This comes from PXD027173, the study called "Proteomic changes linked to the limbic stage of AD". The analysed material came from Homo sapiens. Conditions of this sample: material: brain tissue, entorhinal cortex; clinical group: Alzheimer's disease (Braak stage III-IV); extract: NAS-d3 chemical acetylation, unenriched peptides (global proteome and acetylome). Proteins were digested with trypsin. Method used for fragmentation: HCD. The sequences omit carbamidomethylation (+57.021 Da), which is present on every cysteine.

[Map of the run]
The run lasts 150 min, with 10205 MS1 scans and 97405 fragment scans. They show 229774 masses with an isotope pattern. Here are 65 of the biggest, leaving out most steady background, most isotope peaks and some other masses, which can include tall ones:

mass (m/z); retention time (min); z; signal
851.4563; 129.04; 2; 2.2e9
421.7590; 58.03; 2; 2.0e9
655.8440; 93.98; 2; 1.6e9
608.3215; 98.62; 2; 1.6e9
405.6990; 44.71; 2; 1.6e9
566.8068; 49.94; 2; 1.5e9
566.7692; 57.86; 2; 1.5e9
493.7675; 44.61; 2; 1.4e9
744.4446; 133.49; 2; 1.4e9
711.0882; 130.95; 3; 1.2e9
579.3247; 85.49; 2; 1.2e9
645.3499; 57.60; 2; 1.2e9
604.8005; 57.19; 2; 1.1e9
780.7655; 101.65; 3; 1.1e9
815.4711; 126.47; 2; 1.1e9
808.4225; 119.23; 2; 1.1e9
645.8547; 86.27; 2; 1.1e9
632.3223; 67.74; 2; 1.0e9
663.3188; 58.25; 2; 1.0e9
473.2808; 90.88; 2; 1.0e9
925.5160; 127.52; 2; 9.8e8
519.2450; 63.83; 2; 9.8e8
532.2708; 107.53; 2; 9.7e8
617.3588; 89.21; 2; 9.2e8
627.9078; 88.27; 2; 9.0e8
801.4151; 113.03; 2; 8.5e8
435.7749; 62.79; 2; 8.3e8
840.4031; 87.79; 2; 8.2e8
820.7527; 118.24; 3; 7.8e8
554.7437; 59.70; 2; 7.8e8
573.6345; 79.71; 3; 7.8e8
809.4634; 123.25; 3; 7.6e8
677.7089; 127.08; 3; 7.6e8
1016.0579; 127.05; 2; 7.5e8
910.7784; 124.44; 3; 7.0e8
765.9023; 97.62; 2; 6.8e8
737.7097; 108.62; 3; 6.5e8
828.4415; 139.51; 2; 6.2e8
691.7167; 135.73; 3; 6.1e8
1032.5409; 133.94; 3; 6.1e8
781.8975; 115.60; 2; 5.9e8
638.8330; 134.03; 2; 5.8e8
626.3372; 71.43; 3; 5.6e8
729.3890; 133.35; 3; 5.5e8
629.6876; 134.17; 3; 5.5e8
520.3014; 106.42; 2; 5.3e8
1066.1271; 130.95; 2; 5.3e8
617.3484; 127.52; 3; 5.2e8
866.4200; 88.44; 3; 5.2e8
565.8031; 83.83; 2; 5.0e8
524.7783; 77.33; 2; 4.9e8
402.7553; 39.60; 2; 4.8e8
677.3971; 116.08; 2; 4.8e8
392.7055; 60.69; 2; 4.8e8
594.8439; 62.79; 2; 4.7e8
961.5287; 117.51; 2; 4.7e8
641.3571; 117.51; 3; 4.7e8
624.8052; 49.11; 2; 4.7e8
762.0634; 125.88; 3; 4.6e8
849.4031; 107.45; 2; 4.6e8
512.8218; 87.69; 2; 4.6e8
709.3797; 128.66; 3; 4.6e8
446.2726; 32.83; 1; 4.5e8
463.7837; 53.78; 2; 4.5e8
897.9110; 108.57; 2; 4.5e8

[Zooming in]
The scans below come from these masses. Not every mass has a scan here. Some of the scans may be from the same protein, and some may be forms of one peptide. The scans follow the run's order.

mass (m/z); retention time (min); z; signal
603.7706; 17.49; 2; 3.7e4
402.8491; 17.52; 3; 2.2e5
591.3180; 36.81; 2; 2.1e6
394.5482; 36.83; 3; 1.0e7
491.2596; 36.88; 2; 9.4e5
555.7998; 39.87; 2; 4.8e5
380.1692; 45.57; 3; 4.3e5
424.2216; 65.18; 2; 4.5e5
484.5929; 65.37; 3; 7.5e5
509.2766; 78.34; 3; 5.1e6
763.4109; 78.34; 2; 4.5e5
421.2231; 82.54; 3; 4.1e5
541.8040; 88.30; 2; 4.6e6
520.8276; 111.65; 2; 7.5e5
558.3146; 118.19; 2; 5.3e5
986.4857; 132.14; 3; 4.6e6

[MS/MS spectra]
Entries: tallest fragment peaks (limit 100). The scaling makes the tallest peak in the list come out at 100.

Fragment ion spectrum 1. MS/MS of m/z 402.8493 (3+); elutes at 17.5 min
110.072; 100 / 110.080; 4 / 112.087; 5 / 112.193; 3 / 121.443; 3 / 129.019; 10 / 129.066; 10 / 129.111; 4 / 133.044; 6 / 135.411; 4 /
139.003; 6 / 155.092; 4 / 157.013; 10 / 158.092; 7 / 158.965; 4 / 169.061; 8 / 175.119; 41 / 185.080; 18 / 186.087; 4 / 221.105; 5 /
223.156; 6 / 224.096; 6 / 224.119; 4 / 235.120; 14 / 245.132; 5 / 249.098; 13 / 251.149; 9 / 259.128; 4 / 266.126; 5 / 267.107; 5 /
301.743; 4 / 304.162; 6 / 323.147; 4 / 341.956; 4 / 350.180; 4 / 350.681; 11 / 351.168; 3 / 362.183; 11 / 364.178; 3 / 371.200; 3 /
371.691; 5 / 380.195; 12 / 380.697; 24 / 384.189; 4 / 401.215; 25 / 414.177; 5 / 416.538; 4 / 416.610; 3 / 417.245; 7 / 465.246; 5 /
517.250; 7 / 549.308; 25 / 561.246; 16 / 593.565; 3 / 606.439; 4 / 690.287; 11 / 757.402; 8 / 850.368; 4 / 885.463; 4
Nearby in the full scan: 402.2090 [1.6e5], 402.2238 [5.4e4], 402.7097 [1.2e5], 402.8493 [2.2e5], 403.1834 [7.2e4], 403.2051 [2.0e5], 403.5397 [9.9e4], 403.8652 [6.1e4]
Putative IDs:
1. HLEHECPER	99%
Fragment annotation:
ion	m/z
y1	175.119
y2	304.162
y3	401.215
y4	561.246
y5	690.287
y6^2+	414.177
b2	251.149
b3	380.195
b4	517.250
b4^2+	259.128
y1-NH3	158.092
y3-NH3	384.189
b3-H2O	362.183
a2	223.156
internal EH-H2O	249.098
internal EH	267.107
Imm-H	110.072
Imm-R-NH3	112.087
Imm-C(cam)	133.044

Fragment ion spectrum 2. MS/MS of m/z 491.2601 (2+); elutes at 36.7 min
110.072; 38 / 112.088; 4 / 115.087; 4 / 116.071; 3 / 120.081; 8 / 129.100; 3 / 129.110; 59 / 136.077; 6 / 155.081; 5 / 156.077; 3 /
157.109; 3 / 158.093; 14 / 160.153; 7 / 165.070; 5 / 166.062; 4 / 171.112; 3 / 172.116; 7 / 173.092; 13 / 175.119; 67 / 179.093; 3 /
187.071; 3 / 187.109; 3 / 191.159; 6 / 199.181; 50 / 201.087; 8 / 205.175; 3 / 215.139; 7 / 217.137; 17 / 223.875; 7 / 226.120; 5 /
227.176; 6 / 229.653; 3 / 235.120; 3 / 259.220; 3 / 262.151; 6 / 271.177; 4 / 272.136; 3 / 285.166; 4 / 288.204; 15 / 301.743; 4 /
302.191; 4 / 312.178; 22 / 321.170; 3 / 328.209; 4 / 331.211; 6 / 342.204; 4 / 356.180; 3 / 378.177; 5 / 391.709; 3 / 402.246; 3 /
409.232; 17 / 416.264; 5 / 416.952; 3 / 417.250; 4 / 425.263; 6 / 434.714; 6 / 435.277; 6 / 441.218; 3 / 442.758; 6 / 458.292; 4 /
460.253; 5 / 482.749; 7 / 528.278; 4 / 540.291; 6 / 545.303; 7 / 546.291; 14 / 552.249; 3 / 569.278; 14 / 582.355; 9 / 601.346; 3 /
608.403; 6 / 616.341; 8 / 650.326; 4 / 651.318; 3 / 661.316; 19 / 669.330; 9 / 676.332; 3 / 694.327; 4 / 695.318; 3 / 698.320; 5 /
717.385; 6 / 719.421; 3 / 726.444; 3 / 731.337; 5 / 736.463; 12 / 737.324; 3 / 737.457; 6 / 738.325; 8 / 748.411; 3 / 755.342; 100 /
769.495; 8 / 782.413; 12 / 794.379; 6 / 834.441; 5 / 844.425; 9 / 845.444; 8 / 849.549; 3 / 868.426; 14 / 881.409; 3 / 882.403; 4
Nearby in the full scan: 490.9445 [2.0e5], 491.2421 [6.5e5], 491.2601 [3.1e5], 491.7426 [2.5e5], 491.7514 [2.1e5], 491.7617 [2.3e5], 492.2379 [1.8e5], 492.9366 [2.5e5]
Putative IDs:
1. IIGEQEHR	99%
Fragment annotation:
ion	m/z
y1	175.119
y2	312.178
y3	441.218
y4	569.278
y5	698.320
y6	755.342
y6^2+	378.177
y7	868.426
y7^2+	434.714
b2	227.176
y1-H2O	157.109
y1-NH3	158.093
y4-NH3	552.249
y6-H2O	737.324
a2	199.181
precursor-NH3^2+	482.749
internal IG	171.112
internal GE	187.071
Imm-H	110.072
Imm-R-NH3	112.088

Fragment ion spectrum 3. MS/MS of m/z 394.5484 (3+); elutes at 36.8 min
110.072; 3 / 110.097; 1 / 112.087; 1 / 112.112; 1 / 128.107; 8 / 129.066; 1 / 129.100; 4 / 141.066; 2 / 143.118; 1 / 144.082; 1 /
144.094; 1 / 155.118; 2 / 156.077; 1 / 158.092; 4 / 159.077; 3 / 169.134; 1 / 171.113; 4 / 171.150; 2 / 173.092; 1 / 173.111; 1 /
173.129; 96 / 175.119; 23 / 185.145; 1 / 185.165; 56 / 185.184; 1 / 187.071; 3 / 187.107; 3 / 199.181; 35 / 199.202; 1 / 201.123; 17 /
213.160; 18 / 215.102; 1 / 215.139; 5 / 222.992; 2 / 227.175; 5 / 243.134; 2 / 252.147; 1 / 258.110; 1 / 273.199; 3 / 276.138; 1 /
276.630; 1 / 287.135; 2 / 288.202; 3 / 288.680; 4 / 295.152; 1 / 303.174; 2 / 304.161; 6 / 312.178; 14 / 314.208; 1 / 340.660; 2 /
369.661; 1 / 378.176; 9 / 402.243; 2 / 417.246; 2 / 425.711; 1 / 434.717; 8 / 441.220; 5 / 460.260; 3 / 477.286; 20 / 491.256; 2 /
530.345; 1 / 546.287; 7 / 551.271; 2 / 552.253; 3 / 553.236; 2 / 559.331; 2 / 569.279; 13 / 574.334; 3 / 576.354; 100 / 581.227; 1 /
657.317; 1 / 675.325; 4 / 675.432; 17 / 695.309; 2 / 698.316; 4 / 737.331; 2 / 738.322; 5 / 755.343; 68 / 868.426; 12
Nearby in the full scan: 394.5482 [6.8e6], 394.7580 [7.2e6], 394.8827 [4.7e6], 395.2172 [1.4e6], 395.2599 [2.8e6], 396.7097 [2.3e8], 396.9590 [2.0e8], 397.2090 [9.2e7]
Relative to scan 2, this peptide measures about 200.12 Da heavier. The peaks in common include that scan's y2, y3, y4, y5, y6, y6^2+, y7 and y7^2+.
Putative IDs:
1. TVIIGEQEHR	99%
Fragment annotation:
ion	m/z
y1	175.119
y2	312.178
y3	441.220
y4	569.279
y5	698.316
y6	755.343
y6^2+	378.176
y7	868.426
y7^2+	434.717
y8^2+	491.256
b2	201.123
b3	314.208
y1-NH3	158.092
y2-NH3	295.152
y4-H2O	551.271
y4-NH3	552.253
y4-H2O^2+	276.138
y4-NH3^2+	276.630
y5-H2O^2+	340.660
y6-H2O	737.331
y6-NH3	738.322
y6-NH3^2+	369.661
y7-H2O^2+	425.711
a2	173.129
internal IG-CO	143.118
internal GE-CO	159.077
internal IG	171.113
internal VI-CO	185.165
internal GE	187.071
internal II-CO	199.181
internal VI	213.160
internal II	227.175
internal EQ	258.110
Imm-H	110.072
Imm-R-NH3	112.087

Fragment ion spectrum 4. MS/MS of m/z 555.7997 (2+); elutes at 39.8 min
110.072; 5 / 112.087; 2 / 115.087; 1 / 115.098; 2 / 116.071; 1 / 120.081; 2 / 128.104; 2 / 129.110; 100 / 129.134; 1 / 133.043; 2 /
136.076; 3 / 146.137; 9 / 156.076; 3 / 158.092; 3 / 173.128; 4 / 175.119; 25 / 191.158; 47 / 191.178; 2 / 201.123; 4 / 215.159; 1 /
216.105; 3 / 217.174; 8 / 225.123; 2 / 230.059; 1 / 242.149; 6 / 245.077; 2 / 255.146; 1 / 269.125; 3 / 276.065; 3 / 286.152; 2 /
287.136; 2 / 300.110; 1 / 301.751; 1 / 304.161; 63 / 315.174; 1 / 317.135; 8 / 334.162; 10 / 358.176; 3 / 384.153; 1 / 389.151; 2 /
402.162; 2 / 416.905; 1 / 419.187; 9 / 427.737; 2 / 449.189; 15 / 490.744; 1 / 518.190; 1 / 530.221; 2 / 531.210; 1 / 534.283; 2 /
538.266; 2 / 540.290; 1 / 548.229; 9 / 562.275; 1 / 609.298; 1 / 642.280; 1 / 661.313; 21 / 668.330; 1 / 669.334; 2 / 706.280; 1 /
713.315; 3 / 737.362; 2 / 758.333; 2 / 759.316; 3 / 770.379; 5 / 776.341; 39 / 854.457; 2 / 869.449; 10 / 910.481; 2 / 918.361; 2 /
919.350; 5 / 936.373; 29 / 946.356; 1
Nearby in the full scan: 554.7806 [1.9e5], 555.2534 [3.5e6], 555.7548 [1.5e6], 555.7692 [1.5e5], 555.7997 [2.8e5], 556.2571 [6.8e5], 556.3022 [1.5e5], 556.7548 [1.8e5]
Putative IDs:
1. IQVTEEVHR	90%
Fragment annotation:
ion	m/z
y1	175.119
y4	540.290
y5	669.334
y6	770.379
y7	869.449
b2	242.149
y1-NH3	158.092
y8-NH3^2+	490.744
b2-NH3	225.123
Imm-H	110.072
Imm-R-NH3	112.087

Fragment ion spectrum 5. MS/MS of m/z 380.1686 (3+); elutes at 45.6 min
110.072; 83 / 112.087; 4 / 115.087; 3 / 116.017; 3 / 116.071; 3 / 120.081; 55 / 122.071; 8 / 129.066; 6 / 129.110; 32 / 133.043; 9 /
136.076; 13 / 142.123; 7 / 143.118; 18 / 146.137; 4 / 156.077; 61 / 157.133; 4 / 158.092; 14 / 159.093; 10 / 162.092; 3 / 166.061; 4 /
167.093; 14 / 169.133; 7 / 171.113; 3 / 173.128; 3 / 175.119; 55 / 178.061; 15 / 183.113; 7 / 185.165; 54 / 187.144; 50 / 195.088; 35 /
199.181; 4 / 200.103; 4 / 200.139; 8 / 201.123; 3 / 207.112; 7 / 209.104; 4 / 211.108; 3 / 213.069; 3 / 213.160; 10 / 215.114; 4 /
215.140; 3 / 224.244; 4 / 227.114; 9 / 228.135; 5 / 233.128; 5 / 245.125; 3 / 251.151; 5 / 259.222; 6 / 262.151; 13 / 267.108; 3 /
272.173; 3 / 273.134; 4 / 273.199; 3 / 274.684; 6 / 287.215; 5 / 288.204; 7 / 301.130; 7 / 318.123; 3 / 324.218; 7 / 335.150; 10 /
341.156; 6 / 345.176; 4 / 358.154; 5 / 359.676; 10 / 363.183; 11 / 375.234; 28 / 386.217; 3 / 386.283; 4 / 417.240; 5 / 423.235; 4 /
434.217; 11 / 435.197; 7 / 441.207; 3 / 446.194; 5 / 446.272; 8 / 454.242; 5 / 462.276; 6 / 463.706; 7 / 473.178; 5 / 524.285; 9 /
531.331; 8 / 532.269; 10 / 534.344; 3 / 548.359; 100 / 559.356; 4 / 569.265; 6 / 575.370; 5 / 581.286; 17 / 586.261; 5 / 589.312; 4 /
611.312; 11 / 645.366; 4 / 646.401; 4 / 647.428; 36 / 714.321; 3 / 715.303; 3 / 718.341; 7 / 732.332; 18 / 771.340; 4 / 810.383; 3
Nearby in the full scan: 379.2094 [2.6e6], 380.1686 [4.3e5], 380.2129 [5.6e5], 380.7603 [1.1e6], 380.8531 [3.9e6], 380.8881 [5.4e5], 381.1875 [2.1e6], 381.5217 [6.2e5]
Putative IDs:
1. CPYHFVCR	99%
Fragment annotation:
ion	m/z
y1	175.119
y2	335.150
y3	434.217
y4	581.286
y5	718.341
y5^2+	359.676
y6^2+	441.207
y1-NH3	158.092
y2-NH3	318.123
a1	133.043
Imm-H	110.072
Imm-R-NH3	112.087
Imm-F	120.081
Imm-Y	136.076
Probable co-eluting peptide: AGALASLR (2+), giving b2 129.066, b3 200.103, y2 288.204, y3 375.234, y4 446.272, y5 559.356

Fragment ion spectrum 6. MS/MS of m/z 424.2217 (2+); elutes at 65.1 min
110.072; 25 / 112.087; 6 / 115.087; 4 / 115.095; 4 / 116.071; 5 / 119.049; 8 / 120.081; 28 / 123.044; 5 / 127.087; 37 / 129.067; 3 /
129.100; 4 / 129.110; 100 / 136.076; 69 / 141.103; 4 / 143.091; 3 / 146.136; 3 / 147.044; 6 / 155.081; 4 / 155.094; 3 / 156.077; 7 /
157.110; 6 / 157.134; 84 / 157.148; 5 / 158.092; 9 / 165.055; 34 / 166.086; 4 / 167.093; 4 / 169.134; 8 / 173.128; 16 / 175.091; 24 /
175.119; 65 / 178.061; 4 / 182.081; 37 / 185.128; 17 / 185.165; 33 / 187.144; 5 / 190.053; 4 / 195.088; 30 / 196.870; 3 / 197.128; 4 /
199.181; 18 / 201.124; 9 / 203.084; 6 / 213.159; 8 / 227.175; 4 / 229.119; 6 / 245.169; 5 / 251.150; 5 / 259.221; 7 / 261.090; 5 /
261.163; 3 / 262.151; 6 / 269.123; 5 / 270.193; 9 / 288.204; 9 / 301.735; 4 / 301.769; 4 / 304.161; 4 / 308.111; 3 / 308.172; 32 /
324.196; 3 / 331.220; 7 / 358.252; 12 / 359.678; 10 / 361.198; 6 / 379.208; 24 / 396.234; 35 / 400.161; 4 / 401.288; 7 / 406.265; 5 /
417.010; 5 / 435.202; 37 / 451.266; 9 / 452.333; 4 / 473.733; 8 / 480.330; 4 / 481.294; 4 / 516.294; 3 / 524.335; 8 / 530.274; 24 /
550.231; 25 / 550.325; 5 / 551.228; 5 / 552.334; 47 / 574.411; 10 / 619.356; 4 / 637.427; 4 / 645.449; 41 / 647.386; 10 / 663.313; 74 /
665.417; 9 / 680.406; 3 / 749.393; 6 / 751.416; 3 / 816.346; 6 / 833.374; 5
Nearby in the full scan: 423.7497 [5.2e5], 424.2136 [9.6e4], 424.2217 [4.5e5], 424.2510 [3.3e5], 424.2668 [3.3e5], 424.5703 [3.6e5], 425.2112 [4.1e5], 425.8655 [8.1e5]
Putative IDs:
1. AILDMER	98%
Fragment annotation:
ion	m/z
y1	175.119
y2	304.161
y3	435.202
y4	550.231
y5	663.313
b2	185.128
y1-H2O	157.110
y1-NH3	158.092
a2	157.134
Imm-R-NH3	112.087

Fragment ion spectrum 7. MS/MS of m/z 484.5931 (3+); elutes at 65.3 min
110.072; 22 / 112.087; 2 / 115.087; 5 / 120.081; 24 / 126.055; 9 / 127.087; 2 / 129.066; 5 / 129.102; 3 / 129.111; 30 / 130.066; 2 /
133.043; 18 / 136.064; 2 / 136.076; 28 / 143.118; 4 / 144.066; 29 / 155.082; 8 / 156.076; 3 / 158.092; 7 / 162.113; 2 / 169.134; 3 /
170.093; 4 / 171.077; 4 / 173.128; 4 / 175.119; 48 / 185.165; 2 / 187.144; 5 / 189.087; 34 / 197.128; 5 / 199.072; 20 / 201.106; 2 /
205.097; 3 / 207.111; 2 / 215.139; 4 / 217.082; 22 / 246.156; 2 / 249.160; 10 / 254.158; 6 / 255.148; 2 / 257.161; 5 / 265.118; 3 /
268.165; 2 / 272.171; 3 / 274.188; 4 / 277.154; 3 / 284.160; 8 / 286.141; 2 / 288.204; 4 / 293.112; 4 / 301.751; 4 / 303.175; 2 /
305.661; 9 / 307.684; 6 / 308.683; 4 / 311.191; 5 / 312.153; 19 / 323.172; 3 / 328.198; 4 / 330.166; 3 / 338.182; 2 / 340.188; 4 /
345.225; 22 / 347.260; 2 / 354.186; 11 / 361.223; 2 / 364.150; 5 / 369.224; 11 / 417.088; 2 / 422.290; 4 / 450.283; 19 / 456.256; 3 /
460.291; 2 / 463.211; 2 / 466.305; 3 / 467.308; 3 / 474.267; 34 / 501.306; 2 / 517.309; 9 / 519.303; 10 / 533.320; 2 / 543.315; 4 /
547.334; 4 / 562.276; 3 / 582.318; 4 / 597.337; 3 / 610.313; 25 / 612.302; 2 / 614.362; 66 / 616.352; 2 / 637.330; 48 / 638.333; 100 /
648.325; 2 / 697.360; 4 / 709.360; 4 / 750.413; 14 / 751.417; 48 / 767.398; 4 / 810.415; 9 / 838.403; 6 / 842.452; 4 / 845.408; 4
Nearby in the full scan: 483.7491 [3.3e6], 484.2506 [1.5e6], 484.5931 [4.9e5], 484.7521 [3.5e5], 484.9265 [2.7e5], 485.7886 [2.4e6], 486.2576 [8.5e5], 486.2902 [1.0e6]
Putative IDs:
1. RPPVCPMPGVSVR	99%
Fragment annotation:
ion	m/z
y1	175.119
y2	274.188
y3	361.223
y4	460.291
y5	517.309
y6	614.362
y6^2+	307.684
y8	842.452
y12^2+	648.325
b2	254.158
b4	450.283
b5	610.313
b5^2+	305.661
b6^2+	354.186
b7	838.403
y1-NH3	158.092
y2-NH3	257.161
y6-NH3	597.337
a4	422.290
a5	582.318
a7	810.415
Imm-R-NH3	112.087
Imm-C(cam)	133.043

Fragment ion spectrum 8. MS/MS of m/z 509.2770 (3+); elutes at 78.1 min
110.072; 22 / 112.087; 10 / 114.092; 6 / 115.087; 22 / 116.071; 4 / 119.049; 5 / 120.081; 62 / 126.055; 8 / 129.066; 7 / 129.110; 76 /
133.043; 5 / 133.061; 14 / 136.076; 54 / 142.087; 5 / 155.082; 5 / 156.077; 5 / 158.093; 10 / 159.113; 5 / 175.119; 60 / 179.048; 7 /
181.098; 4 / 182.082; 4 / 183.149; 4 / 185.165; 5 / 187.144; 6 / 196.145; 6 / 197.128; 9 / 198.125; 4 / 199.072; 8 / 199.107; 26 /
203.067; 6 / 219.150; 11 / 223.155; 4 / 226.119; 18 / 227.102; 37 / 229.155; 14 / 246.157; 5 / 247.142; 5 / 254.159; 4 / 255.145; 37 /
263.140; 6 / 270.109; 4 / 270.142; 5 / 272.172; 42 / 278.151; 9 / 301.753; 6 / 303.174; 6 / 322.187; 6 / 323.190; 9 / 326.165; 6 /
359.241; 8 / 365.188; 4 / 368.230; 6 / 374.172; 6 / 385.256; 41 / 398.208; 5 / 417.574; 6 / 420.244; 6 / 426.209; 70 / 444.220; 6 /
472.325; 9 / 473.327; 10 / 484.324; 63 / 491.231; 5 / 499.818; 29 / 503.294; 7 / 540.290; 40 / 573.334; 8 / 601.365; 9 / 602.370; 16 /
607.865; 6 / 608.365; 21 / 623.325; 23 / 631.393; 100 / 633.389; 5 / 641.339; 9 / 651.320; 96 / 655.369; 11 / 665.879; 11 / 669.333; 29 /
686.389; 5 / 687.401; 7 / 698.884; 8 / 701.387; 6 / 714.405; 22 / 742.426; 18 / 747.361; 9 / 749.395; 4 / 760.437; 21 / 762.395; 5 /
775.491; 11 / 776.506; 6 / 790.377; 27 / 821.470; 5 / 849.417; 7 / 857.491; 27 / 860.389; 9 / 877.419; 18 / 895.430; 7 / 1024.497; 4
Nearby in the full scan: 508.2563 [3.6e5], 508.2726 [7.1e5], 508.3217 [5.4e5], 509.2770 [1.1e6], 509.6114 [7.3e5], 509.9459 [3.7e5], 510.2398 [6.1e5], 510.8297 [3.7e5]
Putative IDs:
1. ESARPQPEFVLPR	99%
Fragment annotation:
ion	m/z
y1	175.119
y2	272.172
y3	385.256
y4	484.324
y5	631.393
y6	760.437
y7	857.491
y11^2+	655.369
y12^2+	698.884
b4	444.220
b6	669.333
b8	895.430
y1-NH3	158.093
y2-H2O	254.159
y2-NH3	255.145
y3-NH3	368.230
y6-H2O	742.426
y7-H2O^2+	420.244
b2-H2O	199.072
b3-H2O	270.109
b4-H2O	426.209
b6-H2O	651.320
b6-H2O^2+	326.165
b8-H2O	877.419
a6	641.339
internal PQ-CO	198.125
internal PE-CO	199.107
internal FV-CO	219.150
internal PQ	226.119
internal PE	227.102
internal FV	247.142
internal PEF	374.172
Imm-R-NH3	112.087
Imm-F	120.081

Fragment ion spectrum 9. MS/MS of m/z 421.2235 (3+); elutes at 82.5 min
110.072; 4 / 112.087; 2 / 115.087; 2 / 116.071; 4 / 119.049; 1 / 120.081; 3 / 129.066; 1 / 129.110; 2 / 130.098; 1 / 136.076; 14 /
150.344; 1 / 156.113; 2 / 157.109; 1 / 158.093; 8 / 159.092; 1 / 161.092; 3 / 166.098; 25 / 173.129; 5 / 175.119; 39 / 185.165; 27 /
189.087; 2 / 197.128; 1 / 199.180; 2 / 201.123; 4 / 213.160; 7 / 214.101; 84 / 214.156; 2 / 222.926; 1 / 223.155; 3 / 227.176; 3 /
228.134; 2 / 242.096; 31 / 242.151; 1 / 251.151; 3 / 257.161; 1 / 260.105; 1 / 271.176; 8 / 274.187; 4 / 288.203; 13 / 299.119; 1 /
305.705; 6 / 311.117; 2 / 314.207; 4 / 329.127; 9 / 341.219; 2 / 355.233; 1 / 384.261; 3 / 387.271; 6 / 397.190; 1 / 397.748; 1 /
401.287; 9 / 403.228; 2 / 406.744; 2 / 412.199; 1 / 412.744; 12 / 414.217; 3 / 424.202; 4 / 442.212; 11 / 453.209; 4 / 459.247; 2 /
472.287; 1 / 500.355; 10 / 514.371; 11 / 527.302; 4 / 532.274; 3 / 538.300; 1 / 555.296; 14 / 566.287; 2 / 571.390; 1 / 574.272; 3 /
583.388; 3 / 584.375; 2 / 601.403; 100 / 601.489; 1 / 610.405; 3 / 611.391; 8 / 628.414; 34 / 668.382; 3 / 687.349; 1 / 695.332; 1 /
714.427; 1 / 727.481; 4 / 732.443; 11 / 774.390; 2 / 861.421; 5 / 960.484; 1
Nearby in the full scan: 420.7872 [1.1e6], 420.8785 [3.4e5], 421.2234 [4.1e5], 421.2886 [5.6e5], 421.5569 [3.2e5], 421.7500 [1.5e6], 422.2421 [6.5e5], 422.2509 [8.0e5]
Putative IDs:
1. TSIVSSLDFHR	90%
Fragment annotation:
ion	m/z
y1	175.119
y3	459.247
y4	574.272
y5	687.349
y6	774.390
y7	861.421
y8	960.484
b2	189.087
y1-H2O	157.109
y1-NH3	158.093
a2	161.092
Imm-H	110.072
Imm-R-NH3	112.087
Imm-F	120.081

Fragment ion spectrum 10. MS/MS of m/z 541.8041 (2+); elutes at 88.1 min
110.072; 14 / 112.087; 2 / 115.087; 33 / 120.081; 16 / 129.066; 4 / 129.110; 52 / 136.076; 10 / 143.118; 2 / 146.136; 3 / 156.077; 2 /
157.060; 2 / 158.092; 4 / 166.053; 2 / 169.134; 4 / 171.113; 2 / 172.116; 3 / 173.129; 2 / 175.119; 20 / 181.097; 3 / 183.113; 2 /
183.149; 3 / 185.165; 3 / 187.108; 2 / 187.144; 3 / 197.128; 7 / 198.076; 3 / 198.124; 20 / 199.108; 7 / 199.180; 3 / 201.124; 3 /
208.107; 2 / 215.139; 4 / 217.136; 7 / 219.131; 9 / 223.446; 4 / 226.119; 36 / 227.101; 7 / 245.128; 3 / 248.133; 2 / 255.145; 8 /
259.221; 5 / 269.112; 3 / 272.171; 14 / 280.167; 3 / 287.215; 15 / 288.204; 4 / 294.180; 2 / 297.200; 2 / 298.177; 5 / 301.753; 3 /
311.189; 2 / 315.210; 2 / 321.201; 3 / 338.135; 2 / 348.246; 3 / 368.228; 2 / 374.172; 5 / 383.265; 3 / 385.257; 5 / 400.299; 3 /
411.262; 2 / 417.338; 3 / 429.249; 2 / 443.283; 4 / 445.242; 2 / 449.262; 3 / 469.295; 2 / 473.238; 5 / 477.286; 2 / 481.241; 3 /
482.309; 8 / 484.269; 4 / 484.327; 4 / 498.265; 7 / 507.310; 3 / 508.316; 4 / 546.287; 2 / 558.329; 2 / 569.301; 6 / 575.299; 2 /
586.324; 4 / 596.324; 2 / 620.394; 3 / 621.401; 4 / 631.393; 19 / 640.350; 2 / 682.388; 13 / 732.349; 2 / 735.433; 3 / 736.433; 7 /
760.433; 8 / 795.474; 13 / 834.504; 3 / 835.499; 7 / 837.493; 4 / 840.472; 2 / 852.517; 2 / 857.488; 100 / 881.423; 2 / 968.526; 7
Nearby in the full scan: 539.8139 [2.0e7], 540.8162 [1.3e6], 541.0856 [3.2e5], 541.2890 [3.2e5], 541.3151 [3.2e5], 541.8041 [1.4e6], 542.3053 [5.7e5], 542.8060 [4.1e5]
Against scan 8, the neutral mass is about 443.22 Da lighter. The peaks in common include scan 8's y1, y2, y3, y4, y5, y6 and y7. Moved by the same mass: scan 8's b6 to 226.119 (b2 here).
Putative IDs:
1. PQPEFVLPR	99%
Fragment annotation:
ion	m/z
y1	175.119
y2	272.171
y3	385.257
y4	484.327
y5	631.393
y6	760.433
y7	857.488
y7^2+	429.249
b2	226.119
y1-NH3	158.092
y2-NH3	255.145
y3-NH3	368.228
y8-NH3	968.526
y8-H2O^2+	484.269
b2-H2O	208.107
a2	198.124
internal PE-CO	199.108
internal PE	227.101
internal PEF	374.172
internal PEFV	473.238
internal PEFVL	586.324
Imm-R-NH3	112.087
Imm-F	120.081

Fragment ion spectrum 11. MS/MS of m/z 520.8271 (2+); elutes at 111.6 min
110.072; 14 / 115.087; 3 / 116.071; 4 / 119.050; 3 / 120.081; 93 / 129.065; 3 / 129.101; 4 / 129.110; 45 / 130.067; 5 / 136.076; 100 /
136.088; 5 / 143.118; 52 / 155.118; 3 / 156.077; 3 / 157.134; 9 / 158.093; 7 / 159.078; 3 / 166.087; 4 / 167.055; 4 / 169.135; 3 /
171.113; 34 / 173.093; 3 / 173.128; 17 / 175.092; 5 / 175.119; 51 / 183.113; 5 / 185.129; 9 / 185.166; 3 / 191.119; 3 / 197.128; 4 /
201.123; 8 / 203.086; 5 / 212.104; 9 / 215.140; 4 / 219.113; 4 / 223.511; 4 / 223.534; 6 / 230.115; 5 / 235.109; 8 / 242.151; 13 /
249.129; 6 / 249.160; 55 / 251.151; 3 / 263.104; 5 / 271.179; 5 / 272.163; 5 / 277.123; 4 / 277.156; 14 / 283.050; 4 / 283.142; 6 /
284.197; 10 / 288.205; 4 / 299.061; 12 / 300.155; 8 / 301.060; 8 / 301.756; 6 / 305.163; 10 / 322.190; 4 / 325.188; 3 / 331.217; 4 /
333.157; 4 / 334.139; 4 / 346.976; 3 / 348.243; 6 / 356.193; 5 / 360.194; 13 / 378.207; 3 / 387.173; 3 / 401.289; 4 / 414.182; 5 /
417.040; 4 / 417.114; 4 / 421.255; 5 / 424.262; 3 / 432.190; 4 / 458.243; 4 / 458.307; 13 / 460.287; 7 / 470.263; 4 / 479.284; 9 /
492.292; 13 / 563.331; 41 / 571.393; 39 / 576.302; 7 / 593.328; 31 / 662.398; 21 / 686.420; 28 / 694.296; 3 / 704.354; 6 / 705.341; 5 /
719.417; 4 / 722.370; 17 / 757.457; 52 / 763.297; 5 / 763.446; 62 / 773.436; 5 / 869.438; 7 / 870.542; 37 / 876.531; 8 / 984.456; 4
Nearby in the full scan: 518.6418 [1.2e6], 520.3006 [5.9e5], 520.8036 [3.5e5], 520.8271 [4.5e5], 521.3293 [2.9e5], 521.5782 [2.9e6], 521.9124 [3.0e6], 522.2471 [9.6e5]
Putative IDs:
1. AVIADLGLIR	99%
Fragment annotation:
ion	m/z
y1	175.119
y2	288.205
y3	401.289
y4	458.307
y5	571.393
y6	686.420
y7	757.457
y8	870.542
b2	171.113
b3	284.197
b5	470.263
y1-NH3	158.093
y2-NH3	271.179
a2	143.118
internal IAD	300.155

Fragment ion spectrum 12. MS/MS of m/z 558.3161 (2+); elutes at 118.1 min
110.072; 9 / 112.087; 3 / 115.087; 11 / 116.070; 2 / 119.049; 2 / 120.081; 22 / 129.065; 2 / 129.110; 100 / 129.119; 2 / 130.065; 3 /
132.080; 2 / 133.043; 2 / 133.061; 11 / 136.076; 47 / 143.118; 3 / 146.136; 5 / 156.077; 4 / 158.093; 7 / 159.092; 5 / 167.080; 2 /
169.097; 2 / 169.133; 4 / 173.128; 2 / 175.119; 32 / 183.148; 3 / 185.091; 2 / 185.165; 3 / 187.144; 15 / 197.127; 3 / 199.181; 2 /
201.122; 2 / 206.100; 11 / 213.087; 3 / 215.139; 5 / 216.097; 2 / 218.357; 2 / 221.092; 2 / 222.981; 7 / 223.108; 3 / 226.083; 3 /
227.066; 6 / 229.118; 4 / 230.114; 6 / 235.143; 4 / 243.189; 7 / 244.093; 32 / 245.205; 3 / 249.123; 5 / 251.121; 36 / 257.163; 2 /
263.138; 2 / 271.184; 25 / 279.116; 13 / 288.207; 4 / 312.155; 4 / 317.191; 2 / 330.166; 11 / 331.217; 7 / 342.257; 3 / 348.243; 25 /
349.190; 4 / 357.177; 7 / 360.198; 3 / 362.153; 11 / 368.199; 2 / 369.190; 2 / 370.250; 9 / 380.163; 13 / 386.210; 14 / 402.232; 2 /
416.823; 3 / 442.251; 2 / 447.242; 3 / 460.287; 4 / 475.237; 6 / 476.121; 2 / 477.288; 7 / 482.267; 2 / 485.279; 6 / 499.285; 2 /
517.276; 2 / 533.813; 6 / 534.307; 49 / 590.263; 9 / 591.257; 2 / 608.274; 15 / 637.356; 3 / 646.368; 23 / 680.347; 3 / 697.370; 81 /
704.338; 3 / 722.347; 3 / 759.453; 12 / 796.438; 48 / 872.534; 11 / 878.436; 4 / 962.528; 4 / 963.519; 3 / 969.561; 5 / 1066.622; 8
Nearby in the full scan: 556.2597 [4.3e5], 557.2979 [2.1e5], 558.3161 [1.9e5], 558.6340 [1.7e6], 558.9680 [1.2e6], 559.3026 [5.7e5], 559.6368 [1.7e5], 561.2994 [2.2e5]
Putative IDs:
1. DQLIWSVVR	75%
Fragment annotation:
ion	m/z
y1	175.119
y4	460.287
y5	646.368
y6	759.453
y7	872.534
b2	244.093
b3	357.177
y1-NH3	158.093
y2-NH3	257.163
b2-H2O	226.083
b2-NH3	227.066
a2	216.097
Imm-R-NH3	112.087
Imm-W	159.092

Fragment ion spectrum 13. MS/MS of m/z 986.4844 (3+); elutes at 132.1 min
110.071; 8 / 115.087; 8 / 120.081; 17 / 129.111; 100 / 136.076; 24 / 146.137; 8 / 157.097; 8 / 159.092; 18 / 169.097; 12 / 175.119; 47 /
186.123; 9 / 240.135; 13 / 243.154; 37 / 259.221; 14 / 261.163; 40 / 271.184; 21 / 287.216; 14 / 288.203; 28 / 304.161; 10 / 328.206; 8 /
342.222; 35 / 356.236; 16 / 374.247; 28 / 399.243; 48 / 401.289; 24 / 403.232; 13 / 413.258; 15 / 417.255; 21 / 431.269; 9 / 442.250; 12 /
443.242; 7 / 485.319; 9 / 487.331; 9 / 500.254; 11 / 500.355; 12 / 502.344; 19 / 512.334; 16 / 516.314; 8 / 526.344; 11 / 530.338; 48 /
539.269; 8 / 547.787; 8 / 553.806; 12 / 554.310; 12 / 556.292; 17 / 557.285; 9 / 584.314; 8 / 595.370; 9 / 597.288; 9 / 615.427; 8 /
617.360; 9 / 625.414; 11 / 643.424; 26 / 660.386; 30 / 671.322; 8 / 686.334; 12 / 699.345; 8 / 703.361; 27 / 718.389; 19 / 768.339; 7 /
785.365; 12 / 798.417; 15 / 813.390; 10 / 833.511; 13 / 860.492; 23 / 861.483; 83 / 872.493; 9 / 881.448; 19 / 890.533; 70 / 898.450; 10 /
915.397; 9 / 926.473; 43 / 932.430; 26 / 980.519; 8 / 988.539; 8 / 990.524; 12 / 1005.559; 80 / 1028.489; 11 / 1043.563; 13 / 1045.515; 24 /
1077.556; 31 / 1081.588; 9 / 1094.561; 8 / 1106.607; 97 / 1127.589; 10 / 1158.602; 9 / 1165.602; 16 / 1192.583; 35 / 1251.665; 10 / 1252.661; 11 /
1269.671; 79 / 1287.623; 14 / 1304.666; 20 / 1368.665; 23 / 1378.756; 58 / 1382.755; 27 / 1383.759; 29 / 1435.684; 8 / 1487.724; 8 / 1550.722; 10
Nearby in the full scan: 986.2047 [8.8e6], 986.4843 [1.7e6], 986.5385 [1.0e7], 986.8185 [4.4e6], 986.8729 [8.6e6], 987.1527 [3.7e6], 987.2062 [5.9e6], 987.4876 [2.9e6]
Putative IDs:
1. IYGHLDVQPAALEDGWDSEPFTLVER	99%
Fragment annotation:
ion	m/z
y1	175.119
y2	304.161
y3	403.232
y4	516.314
y5	617.360
y7	861.483
y8	990.524
y9	1077.556
y10	1192.583
y12	1435.684
y13	1550.722
b5	584.314
b6	699.345
b7	798.417
b8	926.473
b10	1094.561
b10^2+	547.787
b11	1165.602
b10-NH3^2+	539.269
internal PAA	240.135
internal PAALED	597.288
Imm-H	110.071
Imm-F	120.081
Imm-Y	136.076
Imm-W	159.092

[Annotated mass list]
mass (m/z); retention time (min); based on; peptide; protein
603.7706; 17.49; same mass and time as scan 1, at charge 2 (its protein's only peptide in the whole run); HLEHECPER; TRAF2 (rests on one peptide)
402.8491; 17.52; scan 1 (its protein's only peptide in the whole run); HLEHECPER; TRAF2 (rests on one peptide)
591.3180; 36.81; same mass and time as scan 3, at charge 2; TVIIGEQEHR; ATCAY
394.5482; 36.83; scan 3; TVIIGEQEHR; ATCAY
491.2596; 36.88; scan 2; IIGEQEHR; ATCAY
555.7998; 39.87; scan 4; IQVTEEVHR; ADCY1
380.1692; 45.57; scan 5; CPYHFVCR; ADCY1
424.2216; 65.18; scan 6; AILDMER; TBC1D17
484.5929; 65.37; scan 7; RPPVCPMPGVSVR; ADCY1
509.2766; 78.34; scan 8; ESARPQPEFVLPR; ATCAY
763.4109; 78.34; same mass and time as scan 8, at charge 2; ESARPQPEFVLPR; ATCAY
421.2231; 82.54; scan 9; TSIVSSLDFHR; ANKS1B
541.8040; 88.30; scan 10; PQPEFVLPR; ATCAY
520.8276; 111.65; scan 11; AVIADLGLIR; VPS13C
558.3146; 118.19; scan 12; DQLIWSVVR (uncertain); VPS13C, if the peptide is right
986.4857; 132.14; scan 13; IYGHLDVQPAALEDGWDSEPFTLVER; CNDP2

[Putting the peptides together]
- Scans 2, 3, 8 and 10: 4 peptides of Caytaxin (ATCAY, Q86WG3). These scans cover residues 156-165 and 333-345 of its 371 residues.
- Scans 4, 5 and 7: 3 peptides of Adenylate cyclase type 1 (ADCY1, Q08828). These scans cover residues 1018-1026, 1031-1038 and 1086-1098 of its 1119 residues.